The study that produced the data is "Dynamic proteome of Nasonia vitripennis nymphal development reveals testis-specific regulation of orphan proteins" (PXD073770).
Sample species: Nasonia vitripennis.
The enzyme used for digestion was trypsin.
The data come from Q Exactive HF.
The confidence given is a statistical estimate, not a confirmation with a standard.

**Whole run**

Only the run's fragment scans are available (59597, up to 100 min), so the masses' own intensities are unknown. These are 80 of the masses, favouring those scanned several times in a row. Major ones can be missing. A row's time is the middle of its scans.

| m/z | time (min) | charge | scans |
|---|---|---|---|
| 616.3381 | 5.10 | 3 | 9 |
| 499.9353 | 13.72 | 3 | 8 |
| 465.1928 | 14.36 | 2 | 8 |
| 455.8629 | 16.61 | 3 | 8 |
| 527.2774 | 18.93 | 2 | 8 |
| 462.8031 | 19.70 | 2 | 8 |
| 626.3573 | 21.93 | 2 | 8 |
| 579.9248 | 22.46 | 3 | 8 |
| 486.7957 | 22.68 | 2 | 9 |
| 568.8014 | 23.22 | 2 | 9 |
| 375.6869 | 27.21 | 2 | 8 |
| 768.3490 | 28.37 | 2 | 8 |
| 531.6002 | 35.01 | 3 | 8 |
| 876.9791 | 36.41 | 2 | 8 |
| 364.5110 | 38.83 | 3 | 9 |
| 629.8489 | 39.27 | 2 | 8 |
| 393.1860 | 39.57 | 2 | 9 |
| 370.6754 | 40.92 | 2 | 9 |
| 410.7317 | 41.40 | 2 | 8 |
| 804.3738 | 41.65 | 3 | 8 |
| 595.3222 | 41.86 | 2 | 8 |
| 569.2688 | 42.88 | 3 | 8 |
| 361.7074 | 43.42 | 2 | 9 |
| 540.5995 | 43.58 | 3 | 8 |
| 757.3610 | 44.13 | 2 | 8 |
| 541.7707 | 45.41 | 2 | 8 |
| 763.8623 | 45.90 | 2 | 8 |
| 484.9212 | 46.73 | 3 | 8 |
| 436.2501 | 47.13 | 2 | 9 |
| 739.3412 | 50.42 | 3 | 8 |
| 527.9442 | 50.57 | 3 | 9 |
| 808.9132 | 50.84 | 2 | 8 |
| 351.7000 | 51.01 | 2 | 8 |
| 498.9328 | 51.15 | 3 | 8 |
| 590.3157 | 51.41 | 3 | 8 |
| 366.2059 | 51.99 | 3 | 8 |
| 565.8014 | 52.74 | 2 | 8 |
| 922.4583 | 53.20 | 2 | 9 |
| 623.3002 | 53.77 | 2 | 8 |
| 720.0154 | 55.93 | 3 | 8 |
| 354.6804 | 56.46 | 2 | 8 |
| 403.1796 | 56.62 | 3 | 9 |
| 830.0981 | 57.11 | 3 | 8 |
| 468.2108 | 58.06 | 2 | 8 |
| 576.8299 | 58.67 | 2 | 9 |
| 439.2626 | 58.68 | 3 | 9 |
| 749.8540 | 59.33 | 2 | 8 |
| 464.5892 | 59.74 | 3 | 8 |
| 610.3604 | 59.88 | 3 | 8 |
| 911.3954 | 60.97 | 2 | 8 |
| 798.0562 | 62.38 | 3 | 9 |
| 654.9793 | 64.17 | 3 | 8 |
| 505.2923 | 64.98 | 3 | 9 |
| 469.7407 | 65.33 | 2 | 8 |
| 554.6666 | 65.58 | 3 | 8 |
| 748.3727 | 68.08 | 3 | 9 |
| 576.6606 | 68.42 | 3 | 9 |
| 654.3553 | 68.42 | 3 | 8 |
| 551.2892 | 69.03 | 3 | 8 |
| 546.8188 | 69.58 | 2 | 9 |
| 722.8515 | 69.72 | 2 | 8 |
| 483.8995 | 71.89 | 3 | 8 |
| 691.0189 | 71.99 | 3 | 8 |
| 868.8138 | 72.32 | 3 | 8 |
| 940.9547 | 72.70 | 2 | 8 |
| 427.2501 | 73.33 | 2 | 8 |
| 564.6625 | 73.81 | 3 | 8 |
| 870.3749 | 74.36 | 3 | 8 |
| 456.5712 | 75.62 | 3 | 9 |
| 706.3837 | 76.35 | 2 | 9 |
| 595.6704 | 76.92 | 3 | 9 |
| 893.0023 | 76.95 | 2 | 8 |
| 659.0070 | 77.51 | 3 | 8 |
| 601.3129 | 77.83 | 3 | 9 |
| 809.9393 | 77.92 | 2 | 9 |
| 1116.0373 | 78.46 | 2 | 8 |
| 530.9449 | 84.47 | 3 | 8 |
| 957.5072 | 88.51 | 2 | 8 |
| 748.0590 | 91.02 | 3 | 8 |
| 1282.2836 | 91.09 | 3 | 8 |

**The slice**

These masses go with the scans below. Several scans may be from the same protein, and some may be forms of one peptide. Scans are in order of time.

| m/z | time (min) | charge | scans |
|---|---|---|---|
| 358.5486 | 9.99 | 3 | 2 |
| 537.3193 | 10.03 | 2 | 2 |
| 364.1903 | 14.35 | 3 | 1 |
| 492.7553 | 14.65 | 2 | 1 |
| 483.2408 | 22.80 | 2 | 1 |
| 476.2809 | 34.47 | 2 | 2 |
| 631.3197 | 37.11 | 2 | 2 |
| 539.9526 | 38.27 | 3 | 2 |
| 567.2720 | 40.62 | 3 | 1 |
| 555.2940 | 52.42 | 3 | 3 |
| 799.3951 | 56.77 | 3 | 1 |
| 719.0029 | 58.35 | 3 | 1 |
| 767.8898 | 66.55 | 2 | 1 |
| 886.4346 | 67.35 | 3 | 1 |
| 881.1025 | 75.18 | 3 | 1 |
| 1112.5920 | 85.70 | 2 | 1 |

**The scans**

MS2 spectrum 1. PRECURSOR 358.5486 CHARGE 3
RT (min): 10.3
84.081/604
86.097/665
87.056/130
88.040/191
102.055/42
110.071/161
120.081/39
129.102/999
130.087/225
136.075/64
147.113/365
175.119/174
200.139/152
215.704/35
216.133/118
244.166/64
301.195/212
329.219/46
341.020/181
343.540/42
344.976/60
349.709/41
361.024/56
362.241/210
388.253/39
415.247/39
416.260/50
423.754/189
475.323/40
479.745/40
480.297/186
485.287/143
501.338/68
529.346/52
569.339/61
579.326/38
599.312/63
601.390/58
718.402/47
Call: NLKNEISKK (confidence 99%)
Fragment matches: 84.081 K-NH3 immonium; 86.097 L/I immonium; 87.056 a1; 102.055 E immonium; 129.102 y1-H2O; 130.087 y1-NH3; 147.113 y1; 200.139 a2; 329.219 int(ISK); 362.241 y3; 415.247 y7-NH3 2+; 423.754 y7 2+; 475.323 y4; 480.297 y8 2+; 599.312 b5; 718.402 y6

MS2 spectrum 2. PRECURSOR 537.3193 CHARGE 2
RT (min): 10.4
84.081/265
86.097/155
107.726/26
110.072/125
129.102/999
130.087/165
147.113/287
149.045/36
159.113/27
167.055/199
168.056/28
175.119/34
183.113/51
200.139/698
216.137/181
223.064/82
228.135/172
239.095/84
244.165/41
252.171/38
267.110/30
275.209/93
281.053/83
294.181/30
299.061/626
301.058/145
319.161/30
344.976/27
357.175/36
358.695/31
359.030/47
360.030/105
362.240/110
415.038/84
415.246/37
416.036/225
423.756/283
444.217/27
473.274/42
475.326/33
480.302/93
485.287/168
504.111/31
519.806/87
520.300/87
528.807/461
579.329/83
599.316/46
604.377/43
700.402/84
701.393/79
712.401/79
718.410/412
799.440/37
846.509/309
Same neutral mass as scan 1, in a different charge state and at about the same time. The peaks in common include scan 1's b5, y1, y3, y4, y6, y7 2+ and y8 2+.
Call: NLKNEISKK (confidence 99%)
Fragment matches: 84.081 K-NH3 immonium; 86.097 L/I immonium; 129.102 y1-H2O; 130.087 y1-NH3; 147.113 y1; 200.139 a2; 216.137 int(SK); 228.135 b2; 275.209 y2; 357.175 int(NEI); 362.240 y3; 415.246 y7-NH3 2+; 423.756 y7 2+; 475.326 y4; 480.302 y8 2+; 528.807 prec-NH3 2+; 599.316 b5; 700.402 y6-H2O; 701.393 y6-NH3; 712.401 b6; 718.410 y6; 799.440 b7; 846.509 y7

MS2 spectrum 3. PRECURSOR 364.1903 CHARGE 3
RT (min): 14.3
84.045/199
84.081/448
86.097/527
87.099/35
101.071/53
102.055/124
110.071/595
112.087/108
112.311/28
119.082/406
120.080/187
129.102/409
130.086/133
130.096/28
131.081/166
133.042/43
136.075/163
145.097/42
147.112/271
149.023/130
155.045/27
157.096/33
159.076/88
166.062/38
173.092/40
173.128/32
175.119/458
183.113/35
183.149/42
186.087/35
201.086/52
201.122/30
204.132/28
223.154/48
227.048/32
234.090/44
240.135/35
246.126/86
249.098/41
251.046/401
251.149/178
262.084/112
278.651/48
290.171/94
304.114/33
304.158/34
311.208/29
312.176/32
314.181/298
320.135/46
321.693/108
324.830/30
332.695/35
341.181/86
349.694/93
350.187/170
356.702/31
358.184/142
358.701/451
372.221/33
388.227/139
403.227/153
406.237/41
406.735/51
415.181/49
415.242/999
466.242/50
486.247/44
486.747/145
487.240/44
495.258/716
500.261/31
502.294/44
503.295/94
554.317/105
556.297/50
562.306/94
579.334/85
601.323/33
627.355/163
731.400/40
Call: TC[Carbamidomethyl]LHTFRR (confidence 99%)
Fragment matches: 86.097 L/I immonium; 87.099 L/I immonium isotope; 110.071 H immonium; 112.087 R-NH3 immonium; 120.080 F immonium; 133.042 C(cam) immonium; 175.119 y1; 223.154 int(LH-CO); 234.090 a2; 251.149 int(LH); 262.084 b2; 290.171 y4 2+; 349.694 y5-H2O 2+; 350.187 y5-NH3 2+; 358.184 prec-H2O 3+; 358.701 y5 2+; 406.237 y6-H2O 2+; 415.242 y6 2+; 486.747 y7-NH3 2+; 495.258 y7 2+; 562.306 y4-NH3; 579.334 y4

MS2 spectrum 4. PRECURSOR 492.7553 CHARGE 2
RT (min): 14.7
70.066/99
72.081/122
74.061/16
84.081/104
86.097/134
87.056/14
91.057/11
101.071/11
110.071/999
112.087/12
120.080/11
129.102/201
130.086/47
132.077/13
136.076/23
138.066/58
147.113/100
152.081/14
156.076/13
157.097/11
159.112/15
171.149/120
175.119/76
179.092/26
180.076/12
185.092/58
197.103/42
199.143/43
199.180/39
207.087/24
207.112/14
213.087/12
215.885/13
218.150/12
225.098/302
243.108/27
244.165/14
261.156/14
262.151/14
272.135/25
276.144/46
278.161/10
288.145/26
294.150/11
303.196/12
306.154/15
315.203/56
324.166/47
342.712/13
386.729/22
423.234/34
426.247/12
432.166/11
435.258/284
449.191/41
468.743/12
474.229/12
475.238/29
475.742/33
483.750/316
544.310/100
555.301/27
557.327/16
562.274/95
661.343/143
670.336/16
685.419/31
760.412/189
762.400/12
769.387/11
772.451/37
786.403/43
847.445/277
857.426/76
Call: HSVVLC[Carbamidomethyl]NR (confidence 99%)
Fragment matches: 72.081 V immonium; 86.097 L/I immonium; 87.056 N immonium; 110.071 H immonium; 112.087 R-NH3 immonium; 171.149 int(VV-CO); 175.119 y1; 197.103 a2; 199.143 int(VV); 207.087 b2-H2O; 225.098 b2; 272.135 y2-NH3; 306.154 b3-H2O; 324.166 b3; 423.234 b4; 432.166 y3-NH3; 449.191 y3; 483.750 prec-H2O 2+; 562.274 y4; 661.343 y5; 760.412 y6; 847.445 y7

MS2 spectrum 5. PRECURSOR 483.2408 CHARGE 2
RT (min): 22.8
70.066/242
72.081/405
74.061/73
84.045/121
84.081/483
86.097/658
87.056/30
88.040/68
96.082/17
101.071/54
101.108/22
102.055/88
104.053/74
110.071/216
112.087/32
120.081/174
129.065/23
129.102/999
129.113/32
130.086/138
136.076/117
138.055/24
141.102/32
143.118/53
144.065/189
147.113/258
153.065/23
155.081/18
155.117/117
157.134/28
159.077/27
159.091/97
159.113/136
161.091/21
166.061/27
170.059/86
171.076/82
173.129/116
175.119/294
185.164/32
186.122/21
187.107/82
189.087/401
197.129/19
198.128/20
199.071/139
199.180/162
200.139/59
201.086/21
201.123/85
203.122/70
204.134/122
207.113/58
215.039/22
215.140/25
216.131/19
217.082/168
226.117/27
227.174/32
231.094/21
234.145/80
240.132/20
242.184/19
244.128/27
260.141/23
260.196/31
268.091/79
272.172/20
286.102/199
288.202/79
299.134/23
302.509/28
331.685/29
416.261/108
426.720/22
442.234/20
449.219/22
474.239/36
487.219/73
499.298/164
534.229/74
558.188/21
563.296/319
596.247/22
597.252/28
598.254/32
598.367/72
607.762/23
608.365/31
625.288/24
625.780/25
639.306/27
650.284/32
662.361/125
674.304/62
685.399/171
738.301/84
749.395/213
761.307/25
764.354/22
Call: DTSVM[Oxidation]QIR (confidence 99%)
Fragment matches: 72.081 V immonium; 74.061 T immonium; 84.045 Q-NH3 immonium; 86.097 L/I immonium; 88.040 a1; 101.071 Q immonium; 104.053 M immonium; 112.087 R-NH3 immonium; 129.113 R immonium; 175.119 y1; 189.087 a2; 199.071 b2-H2O; 217.082 b2; 286.102 b3-H2O; 288.202 y2; 331.685 y5 2+; 416.261 y3; 499.298 y4-CH4SO; 563.296 y4; 598.367 y5-CH4SO; 662.361 y5; 685.399 y6-CH4SO; 749.395 y6

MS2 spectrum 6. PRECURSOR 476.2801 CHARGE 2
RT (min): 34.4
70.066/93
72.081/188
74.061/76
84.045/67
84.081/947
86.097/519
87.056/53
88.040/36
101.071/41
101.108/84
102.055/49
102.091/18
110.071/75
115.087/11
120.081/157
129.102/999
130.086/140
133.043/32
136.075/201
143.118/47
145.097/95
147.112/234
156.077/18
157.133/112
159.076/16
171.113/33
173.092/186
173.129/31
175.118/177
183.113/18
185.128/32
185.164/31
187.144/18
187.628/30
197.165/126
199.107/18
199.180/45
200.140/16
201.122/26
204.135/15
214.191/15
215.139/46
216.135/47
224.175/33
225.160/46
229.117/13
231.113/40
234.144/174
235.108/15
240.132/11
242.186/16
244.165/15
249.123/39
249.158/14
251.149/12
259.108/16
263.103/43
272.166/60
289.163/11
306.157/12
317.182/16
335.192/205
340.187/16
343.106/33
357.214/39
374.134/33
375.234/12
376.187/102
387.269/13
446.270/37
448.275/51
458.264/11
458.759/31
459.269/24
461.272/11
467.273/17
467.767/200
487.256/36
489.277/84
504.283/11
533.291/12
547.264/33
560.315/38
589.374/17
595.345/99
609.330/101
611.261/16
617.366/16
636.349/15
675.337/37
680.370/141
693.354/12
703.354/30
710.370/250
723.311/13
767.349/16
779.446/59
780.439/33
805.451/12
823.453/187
Call: KLDFITSK (confidence 99%)
Fragment matches: 74.061 T immonium; 84.081 K-NH3 immonium; 86.097 L/I immonium; 88.040 D immonium; 101.108 a1; 120.081 F immonium; 129.102 y1-H2O; 130.086 y1-NH3; 147.112 y1; 214.191 a2; 216.135 y2-H2O; 224.175 b2-H2O; 225.160 b2-NH3; 234.144 y2; 242.186 b2; 317.182 y3-H2O; 335.192 y3; 340.187 b3-NH3; 357.214 b3; 376.187 int(LDF); 448.275 y4; 467.273 prec-H2O 2+; 467.767 prec-NH3 2+; 487.256 b4-NH3; 504.283 b4; 589.374 a5; 595.345 y5; 617.366 b5; 693.354 y6-NH3; 710.370 y6; 805.451 b7; 823.453 y7

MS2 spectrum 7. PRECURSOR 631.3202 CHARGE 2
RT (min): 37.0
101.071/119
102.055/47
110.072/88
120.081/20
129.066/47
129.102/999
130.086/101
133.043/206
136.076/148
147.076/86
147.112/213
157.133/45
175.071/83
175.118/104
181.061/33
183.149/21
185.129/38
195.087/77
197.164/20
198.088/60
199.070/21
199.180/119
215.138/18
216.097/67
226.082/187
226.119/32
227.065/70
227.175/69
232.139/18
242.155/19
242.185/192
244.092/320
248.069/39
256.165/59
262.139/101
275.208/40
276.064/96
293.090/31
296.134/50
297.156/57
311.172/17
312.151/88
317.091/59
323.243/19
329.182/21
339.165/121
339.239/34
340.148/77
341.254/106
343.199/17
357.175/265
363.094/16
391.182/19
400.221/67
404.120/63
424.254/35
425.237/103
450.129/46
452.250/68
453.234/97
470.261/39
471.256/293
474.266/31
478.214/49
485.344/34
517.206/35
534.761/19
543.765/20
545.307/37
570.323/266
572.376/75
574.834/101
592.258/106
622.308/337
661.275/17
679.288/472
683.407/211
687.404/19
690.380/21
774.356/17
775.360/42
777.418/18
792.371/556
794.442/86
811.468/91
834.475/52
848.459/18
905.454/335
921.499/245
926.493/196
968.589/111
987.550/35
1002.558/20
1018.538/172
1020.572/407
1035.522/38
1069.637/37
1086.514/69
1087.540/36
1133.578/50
Call: QDIILSNSEDK (confidence 99%)
Fragment matches: 101.071 a1; 102.055 E immonium; 129.102 y1-H2O; 130.086 y1-NH3; 147.112 y1; 216.097 a2; 226.082 b2-H2O; 227.065 b2-NH3; 244.092 b2; 262.139 y2; 329.182 a3; 339.165 b3-H2O; 340.148 y6 2+; 357.175 b3; 391.182 y3; 452.250 b4-H2O; 453.234 y8 2+; 470.261 b4; 478.214 y4; 592.258 y5; 622.308 prec-H2O 2+; 661.275 y6-H2O; 679.288 y6; 774.356 y7-H2O; 792.371 y7; 905.454 y8; 1018.538 y9; 1133.578 y10
Likely also present: LKVSFDSPIKK, charge 2, m/z 631.38; its peaks: 242.185 b2; 275.208 y2; 341.254 b3; 485.344 y4; 572.376 y5; 687.404 y6; 690.380 b6; 777.418 b7; 834.475 y7; 921.499 y8; 987.550 b9; 1020.572 y9

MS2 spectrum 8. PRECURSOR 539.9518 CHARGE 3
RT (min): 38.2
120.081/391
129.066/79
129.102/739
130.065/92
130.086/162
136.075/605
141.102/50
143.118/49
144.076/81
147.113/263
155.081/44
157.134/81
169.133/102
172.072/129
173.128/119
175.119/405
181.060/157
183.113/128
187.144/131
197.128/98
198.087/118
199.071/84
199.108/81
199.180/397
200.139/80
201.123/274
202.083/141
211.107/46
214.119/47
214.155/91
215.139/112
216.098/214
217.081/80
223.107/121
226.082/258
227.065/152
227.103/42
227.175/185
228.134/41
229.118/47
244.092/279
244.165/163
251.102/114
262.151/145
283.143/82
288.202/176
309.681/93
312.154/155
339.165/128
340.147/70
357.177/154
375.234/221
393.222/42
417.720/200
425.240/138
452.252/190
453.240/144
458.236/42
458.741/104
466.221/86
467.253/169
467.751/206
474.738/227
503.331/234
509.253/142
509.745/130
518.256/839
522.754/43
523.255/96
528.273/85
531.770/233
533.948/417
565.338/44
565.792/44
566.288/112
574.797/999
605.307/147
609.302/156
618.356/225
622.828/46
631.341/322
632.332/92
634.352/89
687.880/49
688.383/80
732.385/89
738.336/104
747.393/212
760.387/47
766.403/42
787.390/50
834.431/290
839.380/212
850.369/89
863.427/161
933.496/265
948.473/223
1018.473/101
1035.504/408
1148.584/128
Against scan 7, this peptide measures about 356.21 Da heavier. Shared peaks include that scan's b2 and b3. Moved by the same mass: scan 7's y1 to 503.331 (y4 here), y2 to 618.356 (y5 here), y3 to 747.393 (y6 here), y4 to 834.431 (y7 here), y5 to 948.473 (y8 here).
Call: QDIILSNSEDKSIR (confidence 99%)
Fragment matches: 173.128 int(LS-CO); 175.119 y1; 183.113 int(LS-H2O); 199.071 int(SE-H2O); 199.180 int(II-CO); 201.123 int(LS); 202.083 int(SN); 216.098 a2; 217.081 int(SE); 226.082 b2-H2O; 227.065 b2-NH3; 227.175 int(II); 229.118 int(DI); 244.092 b2; 288.202 y2; 309.681 y5 2+; 339.165 b3-H2O; 340.147 b3-NH3; 357.177 b3; 375.234 y3; 417.720 y7 2+; 452.252 b4-H2O; 474.738 y8 2+; 503.331 y4; 509.253 y9-H2O 2+; 509.745 y9-NH3 2+; 518.256 y9 2+; 533.948 prec-H2O 3+; 565.338 b5-H2O; 565.792 y10-H2O 2+; 566.288 y10-NH3 2+; 574.797 y10 2+; 618.356 y5; 622.828 y11-NH3 2+; 631.341 y11 2+; 687.880 y12 2+; 688.383 y12 2+ isotope; 747.393 y6; 766.403 b7-H2O; 834.431 y7; 948.473 y8; 1018.473 y9-NH3; 1035.504 y9; 1148.584 y10

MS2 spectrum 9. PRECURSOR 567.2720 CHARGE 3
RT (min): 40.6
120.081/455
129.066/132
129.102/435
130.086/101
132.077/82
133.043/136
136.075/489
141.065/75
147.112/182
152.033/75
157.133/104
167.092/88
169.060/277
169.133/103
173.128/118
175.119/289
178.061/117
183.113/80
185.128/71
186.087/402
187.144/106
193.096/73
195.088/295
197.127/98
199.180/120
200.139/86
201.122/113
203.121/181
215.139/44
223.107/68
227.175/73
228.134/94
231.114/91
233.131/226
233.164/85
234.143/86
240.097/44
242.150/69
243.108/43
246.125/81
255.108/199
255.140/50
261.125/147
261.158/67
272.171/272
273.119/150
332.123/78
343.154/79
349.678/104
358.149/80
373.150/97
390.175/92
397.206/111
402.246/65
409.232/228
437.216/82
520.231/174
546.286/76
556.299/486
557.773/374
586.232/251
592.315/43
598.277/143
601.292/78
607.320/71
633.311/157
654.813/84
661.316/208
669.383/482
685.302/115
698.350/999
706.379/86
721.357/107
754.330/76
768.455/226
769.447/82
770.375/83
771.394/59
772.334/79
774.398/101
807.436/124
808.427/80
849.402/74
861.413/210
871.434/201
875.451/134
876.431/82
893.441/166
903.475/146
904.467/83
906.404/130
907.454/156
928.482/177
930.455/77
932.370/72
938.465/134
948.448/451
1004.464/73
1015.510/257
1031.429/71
Call: GHYNNVSC[Carbamidomethyl]VLFHPR (confidence 90%)
Fragment matches: 120.081 F immonium; 133.043 C(cam) immonium; 136.075 Y immonium; 167.092 a2; 175.119 y1; 195.088 b2; 272.171 y2; 343.154 b6 2+; 358.149 b3; 409.232 y3; 556.299 y4; 586.232 b5; 669.383 y5; 685.302 b6; 754.330 b7-H2O; 768.455 y6; 772.334 b7; 928.482 y7; 932.370 b8; 1015.510 y8; 1031.429 b9

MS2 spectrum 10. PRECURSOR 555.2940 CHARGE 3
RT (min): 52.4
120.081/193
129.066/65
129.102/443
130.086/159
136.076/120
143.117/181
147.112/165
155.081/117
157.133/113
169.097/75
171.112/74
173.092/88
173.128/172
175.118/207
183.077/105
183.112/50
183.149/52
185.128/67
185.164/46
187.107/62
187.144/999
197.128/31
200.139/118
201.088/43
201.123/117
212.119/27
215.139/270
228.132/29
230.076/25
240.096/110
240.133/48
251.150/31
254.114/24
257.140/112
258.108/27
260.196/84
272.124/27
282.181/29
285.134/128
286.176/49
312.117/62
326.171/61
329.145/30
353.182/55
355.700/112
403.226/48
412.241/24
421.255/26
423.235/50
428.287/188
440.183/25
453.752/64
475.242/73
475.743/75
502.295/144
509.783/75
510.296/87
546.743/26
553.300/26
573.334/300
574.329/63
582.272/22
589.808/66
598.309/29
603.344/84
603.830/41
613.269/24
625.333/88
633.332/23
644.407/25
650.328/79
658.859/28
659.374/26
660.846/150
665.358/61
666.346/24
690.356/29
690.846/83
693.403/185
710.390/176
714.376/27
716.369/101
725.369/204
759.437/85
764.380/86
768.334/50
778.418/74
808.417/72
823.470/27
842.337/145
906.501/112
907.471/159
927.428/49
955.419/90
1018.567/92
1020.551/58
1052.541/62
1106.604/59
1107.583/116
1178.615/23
Call: EAEQVSLFDIQQKK at M+1 (confidence 90%)
Fragment matches: 120.081 F immonium; 129.102 y1-H2O; 130.086 y1-NH3; 147.112 y1; 173.092 a2; 183.077 b2-H2O; 201.088 b2; 312.117 b3-H2O; 440.183 b4-H2O; 453.752 y7 2+; 510.296 y8 2+; 603.344 y10 2+; 644.407 y5; 658.859 y11-NH3 2+; 759.437 y6; 906.501 y7; 1106.604 y9

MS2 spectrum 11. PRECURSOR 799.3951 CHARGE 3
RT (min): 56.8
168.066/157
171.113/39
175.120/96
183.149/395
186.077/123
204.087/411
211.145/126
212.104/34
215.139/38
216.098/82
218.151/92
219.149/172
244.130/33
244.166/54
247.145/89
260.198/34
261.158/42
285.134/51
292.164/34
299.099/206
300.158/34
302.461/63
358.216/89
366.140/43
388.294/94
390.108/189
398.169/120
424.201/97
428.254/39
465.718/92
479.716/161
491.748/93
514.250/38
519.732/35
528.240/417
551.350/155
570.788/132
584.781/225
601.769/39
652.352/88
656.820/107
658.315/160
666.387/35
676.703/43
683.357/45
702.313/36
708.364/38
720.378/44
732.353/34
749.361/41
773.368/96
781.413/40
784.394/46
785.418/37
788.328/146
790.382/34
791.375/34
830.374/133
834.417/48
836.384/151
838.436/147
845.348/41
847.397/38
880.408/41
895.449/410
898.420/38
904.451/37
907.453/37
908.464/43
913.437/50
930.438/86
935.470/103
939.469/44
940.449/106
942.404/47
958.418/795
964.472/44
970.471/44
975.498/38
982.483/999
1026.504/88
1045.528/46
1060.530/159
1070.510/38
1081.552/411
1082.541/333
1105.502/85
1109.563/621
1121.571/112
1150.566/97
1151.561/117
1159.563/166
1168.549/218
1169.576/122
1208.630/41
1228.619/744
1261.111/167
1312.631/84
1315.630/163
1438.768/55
Call: GIC[Carbamidomethyl]FHSQQPIFVSGGDDYKIK (confidence 99%)
Fragment matches: 171.113 b2; 183.149 int(PI-CO); 211.145 int(PI); 216.098 int(SQ); 219.149 int(FV-CO); 244.130 int(VSG); 247.145 int(FV); 260.198 y2; 285.134 int(FH); 358.216 int(PIF); 388.294 y3; 479.716 b8 2+; 491.748 y9 2+; 519.732 b9-NH3 2+; 528.240 b9 2+; 551.350 y4; 584.781 b10 2+; 658.315 b11 2+; 666.387 y5; 702.313 b6; 781.413 y6; 830.374 b7; 838.436 y7; 895.449 y8; 958.418 b8; 964.472 y9-H2O; 982.483 y9; 1081.552 y10; 1150.566 b10-H2O; 1151.561 b10-H2O isotope; 1168.549 b10; 1228.619 y11; 1315.630 b11; 1438.768 y13

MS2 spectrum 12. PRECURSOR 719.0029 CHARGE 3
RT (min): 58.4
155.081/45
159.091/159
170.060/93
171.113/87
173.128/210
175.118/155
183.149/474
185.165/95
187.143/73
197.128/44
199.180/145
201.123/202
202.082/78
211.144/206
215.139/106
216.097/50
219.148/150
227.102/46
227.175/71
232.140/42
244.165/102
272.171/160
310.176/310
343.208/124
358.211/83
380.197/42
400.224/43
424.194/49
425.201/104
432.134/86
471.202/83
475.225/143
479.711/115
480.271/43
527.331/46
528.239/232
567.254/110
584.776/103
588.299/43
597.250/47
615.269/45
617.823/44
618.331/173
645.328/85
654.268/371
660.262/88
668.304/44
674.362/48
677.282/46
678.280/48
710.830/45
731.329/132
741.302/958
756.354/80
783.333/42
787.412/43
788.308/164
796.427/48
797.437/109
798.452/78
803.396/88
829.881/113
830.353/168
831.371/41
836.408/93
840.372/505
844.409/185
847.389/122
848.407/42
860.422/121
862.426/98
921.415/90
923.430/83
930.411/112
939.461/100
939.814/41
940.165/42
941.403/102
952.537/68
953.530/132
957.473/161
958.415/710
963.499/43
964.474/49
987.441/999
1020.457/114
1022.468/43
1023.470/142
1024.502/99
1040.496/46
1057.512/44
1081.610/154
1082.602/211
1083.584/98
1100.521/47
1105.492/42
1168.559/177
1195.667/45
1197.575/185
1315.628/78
Compared with scan 11, the neutral mass is about 241.18 Da lighter. Shared peaks include that scan's b2, b8, b8 2+, b9 2+, b10, b10 2+ and b11. Shifted by that mass: that scan's y4 to 310.176 (y2 here), y5 to 425.201 (y3 here), y7 to 597.250 (y5 here), y8 to 654.268 (y6 here), y9 to 741.302 (y7 here).
Call: GIC[Carbamidomethyl]FHSQQPIFVSGGDDYK (confidence 99%)
Fragment matches: 171.113 b2; 183.149 int(PI-CO); 202.082 int(SGG); 211.144 int(PI); 216.097 int(SQ); 310.176 y2; 358.211 int(PIF); 425.201 y3; 471.202 b8-NH3 2+; 479.711 b8 2+; 528.239 b9 2+; 584.776 b10 2+; 597.250 y5; 615.269 b5; 654.268 y6; 741.302 y7; 830.353 b7; 840.372 y8; 941.403 b8-NH3; 958.415 b8; 987.441 y9; 1100.521 y10; 1168.559 b10; 1197.575 y11; 1315.628 b11

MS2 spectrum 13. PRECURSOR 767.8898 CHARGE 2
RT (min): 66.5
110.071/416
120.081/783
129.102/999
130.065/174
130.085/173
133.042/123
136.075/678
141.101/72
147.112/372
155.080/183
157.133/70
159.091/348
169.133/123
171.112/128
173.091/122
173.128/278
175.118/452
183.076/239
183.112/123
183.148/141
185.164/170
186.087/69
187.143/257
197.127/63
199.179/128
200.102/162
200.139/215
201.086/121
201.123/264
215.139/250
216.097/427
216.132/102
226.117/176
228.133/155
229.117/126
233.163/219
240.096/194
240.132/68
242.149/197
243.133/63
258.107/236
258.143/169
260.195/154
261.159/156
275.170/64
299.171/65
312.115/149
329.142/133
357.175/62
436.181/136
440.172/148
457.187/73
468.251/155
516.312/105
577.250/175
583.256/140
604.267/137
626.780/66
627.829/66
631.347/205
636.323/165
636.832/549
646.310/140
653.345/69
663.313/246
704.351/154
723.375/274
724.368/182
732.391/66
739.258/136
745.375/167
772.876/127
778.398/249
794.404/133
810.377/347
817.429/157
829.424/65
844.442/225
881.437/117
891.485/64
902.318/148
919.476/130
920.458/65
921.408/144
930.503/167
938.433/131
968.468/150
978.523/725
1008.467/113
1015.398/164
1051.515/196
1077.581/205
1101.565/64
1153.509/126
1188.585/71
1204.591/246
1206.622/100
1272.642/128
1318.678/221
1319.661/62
Call: EAEQVSLFDIQQK (confidence 99%)
Fragment matches: 120.081 F immonium; 129.102 y1-H2O; 130.085 y1-NH3; 147.112 y1; 173.091 a2; 183.076 b2-H2O; 201.086 b2; 258.143 y2-NH3; 275.170 y2; 312.115 b3-H2O; 329.142 int(AEQ); 357.175 int(EQV); 440.172 b4-H2O; 516.312 y4; 891.485 y7; 978.523 y8; 1077.581 y9
Likely also present: AQGM[Oxidation]GVHTPEEVLQFGC[Carbamidomethyl]ADLK, charge 3, m/z 768.36; its peaks: 200.102 b2; 260.195 y2; 663.313 y6; 810.377 y7; 938.433 y8; 1051.515 y9

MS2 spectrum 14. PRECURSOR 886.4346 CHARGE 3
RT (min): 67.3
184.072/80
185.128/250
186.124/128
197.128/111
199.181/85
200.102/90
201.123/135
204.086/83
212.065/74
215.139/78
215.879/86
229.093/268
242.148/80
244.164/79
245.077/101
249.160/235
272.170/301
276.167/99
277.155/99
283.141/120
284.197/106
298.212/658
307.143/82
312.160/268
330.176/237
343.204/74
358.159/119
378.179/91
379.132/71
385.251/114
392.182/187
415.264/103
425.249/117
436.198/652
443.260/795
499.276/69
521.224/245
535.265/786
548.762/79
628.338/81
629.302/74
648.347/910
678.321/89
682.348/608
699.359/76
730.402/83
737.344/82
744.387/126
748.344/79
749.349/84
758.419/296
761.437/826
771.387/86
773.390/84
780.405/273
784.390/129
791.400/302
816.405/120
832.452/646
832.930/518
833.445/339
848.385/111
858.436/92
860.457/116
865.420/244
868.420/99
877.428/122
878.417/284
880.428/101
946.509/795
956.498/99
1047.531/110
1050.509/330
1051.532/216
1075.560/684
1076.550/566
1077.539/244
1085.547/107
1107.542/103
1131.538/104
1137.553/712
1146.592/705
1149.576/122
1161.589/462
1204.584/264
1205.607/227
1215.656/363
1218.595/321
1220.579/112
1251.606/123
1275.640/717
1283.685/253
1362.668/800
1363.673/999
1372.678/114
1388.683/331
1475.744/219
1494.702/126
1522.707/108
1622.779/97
Call: GSGKIPAFNM[Oxidation]SYNQAENALLVC[Carbamidomethyl]TR (confidence 99%)
Fragment matches: 184.072 b3-H2O; 276.167 y2; 330.176 b4; 415.264 a5; 425.249 b5-H2O; 436.198 y3; 443.260 b5; 535.265 y4; 648.347 y5; 758.419 b8; 761.437 y6; 880.428 prec-H2O 3+; 946.509 y8; 1075.560 y9; 1146.592 y10; 1251.606 b12-H2O; 1388.683 y12
Likely also present: AIIISGGPSSVYAVDAPR, charge 2, m/z 886.98; its peaks: 185.128 b2; 272.170 y2; 298.212 b3; 628.338 y6; 791.400 y7; 1161.589 y11; 1362.668 y14; 1475.744 y15

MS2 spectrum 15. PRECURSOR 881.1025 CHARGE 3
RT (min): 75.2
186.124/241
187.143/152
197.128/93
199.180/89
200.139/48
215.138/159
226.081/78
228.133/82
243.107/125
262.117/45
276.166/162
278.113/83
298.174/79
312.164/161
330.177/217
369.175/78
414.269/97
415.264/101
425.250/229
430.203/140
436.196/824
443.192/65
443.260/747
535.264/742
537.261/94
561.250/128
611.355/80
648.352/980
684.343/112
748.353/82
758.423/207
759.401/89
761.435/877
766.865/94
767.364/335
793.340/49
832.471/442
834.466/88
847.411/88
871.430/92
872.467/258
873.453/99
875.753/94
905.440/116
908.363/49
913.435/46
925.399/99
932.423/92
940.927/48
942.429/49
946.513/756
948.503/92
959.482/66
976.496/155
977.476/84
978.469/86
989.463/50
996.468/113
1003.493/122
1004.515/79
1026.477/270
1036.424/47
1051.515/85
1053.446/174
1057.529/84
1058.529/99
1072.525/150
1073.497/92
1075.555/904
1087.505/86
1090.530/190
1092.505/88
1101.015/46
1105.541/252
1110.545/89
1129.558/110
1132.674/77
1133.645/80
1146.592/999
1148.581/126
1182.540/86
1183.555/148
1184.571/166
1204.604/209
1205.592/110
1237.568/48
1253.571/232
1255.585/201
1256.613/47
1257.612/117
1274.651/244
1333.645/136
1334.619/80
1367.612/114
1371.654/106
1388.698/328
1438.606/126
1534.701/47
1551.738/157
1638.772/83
Relative to scan 14, the neutral mass is about 16.00 Da lighter. Recurring here: scan 14's y3, y4, y5, y6, y8, y9, y10 and y12.
Call: GSGKIPAFNMSYNQAENALLVC[Carbamidomethyl]TR (confidence 99%)
Fragment matches: 186.124 int(GK); 243.107 int(NQ); 262.117 int(FN); 276.166 y2; 278.113 int(YN); 312.164 b4-H2O; 330.177 b4; 415.264 a5; 425.250 b5-H2O; 436.196 y3; 443.260 b5; 535.264 y4; 537.261 b11-NH3 2+; 561.250 int(PAFNM); 611.355 b7; 648.352 y5; 748.353 b14 2+; 758.423 b8; 761.435 y6; 767.364 y13-H2O 2+; 832.471 y7; 872.467 b9; 932.423 b18-NH3 2+; 940.927 b18 2+; 942.429 y16 2+; 946.513 y8; 1003.493 b10; 1057.529 y9-H2O; 1058.529 y9-NH3; 1072.525 b11-H2O; 1073.497 b11-NH3; 1075.555 y9; 1090.530 b11; 1129.558 y10-NH3; 1146.592 y10; 1183.555 b22 2+; 1257.612 y11-NH3; 1274.651 y11; 1371.654 y12-NH3; 1388.698 y12; 1551.738 y13; 1638.772 y14

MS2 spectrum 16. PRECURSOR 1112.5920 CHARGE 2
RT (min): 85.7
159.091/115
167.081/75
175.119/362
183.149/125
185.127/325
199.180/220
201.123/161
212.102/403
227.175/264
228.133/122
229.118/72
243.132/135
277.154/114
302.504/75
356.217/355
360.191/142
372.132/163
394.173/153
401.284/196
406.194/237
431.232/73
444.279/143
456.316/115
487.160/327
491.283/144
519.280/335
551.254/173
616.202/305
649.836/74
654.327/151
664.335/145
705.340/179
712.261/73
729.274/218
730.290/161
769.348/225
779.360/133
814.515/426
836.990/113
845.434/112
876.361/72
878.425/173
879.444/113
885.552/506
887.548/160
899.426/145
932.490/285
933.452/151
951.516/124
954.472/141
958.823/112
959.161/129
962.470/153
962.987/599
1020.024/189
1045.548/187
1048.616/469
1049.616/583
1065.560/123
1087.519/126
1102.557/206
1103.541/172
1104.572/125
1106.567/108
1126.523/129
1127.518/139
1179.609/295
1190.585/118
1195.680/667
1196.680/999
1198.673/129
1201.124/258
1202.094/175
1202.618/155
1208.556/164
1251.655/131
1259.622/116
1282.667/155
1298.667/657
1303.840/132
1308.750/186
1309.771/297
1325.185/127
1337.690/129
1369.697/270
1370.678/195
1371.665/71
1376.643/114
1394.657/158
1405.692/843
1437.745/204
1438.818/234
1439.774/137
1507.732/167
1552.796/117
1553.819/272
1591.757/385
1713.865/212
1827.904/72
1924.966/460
Call: IAIPN[Deamidated]C[Carbamidomethyl]DEIFYAGTGVVLLR at M+2 (confidence 70%) or IAIPNC[Carbamidomethyl]DEIFYAGTGVVLLR at M+3 (confidence 20%)
The 1 Da shift has two readings: isotope or deamidation.
Fragment matches (top candidate): 175.119 y1; 185.127 b2; 401.284 y3; 814.515 y8; 885.552 y9; 954.472 y17-NH3 2+; 962.987 y17 2+; 1048.616 y10; 1049.616 y10 isotope; 1102.557 prec-H2O 2+; 1195.680 y11; 1196.680 y11 isotope; 1308.750 y12; 1827.904 y16; 1924.966 y17

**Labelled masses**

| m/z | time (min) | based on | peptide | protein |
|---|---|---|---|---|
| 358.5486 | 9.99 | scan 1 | NLKNEISKK | Coatomer subunit alpha (A0A7M7H8T3) |
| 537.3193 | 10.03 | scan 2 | NLKNEISKK | Coatomer subunit alpha (A0A7M7H8T3) |
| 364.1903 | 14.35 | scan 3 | TC[Carbamidomethyl]LHTFRR | Coatomer subunit alpha (A0A7M7H8T3) |
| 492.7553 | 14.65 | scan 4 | HSVVLC[Carbamidomethyl]NR | Coatomer subunit alpha (A0A7M7H8T3) |
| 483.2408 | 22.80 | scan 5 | DTSVM[Oxidation]QIR | Coatomer subunit alpha (A0A7M7H8T3) |
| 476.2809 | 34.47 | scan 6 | KLDFITSK | Coatomer subunit alpha (A0A7M7H8T3) |
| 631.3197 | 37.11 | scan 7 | QDIILSNSEDK | Coatomer subunit alpha (A0A7M7H8T3) |
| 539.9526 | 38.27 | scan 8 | QDIILSNSEDKSIR | Coatomer subunit alpha (A0A7M7H8T3) |
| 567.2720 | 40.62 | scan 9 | GHYNNVSC[Carbamidomethyl]VLFHPR | Coatomer subunit alpha (A0A7M7H8T3) |
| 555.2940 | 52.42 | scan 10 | EAEQVSLFDIQQKK at M+1 | Coatomer subunit alpha (A0A7M7H8T3) |
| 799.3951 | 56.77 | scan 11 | GIC[Carbamidomethyl]FHSQQPIFVSGGDDYKIK | Coatomer subunit alpha (A0A7M7H8T3) |
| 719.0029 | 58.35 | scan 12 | GIC[Carbamidomethyl]FHSQQPIFVSGGDDYK | Coatomer subunit alpha (A0A7M7H8T3) |
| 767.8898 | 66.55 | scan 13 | EAEQVSLFDIQQK | Coatomer subunit alpha (A0A7M7H8T3) |
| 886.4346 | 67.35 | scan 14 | GSGKIPAFNM[Oxidation]SYNQAENALLVC[Carbamidomethyl]TR | Coatomer subunit alpha (A0A7M7H8T3) |
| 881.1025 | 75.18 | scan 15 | GSGKIPAFNMSYNQAENALLVC[Carbamidomethyl]TR | Coatomer subunit alpha (A0A7M7H8T3) |
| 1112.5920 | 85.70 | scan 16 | IAIPN[Deamidated]C[Carbamidomethyl]DEIFYAGTGVVLLR at M+2 (uncertain) | Coatomer subunit alpha (A0A7M7H8T3) |

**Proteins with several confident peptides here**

- Scans 1, 2, 3, 4, 5, 6, 7, 8, 9, 10, 11, 12, 13, 14, 15 and 16: 14 peptides of Coatomer subunit alpha (A0A7M7H8T3). These scans cover residues 56-76, 249-276, 284-291, 345-384, 442-484 and 512-519 of its 1221 residues.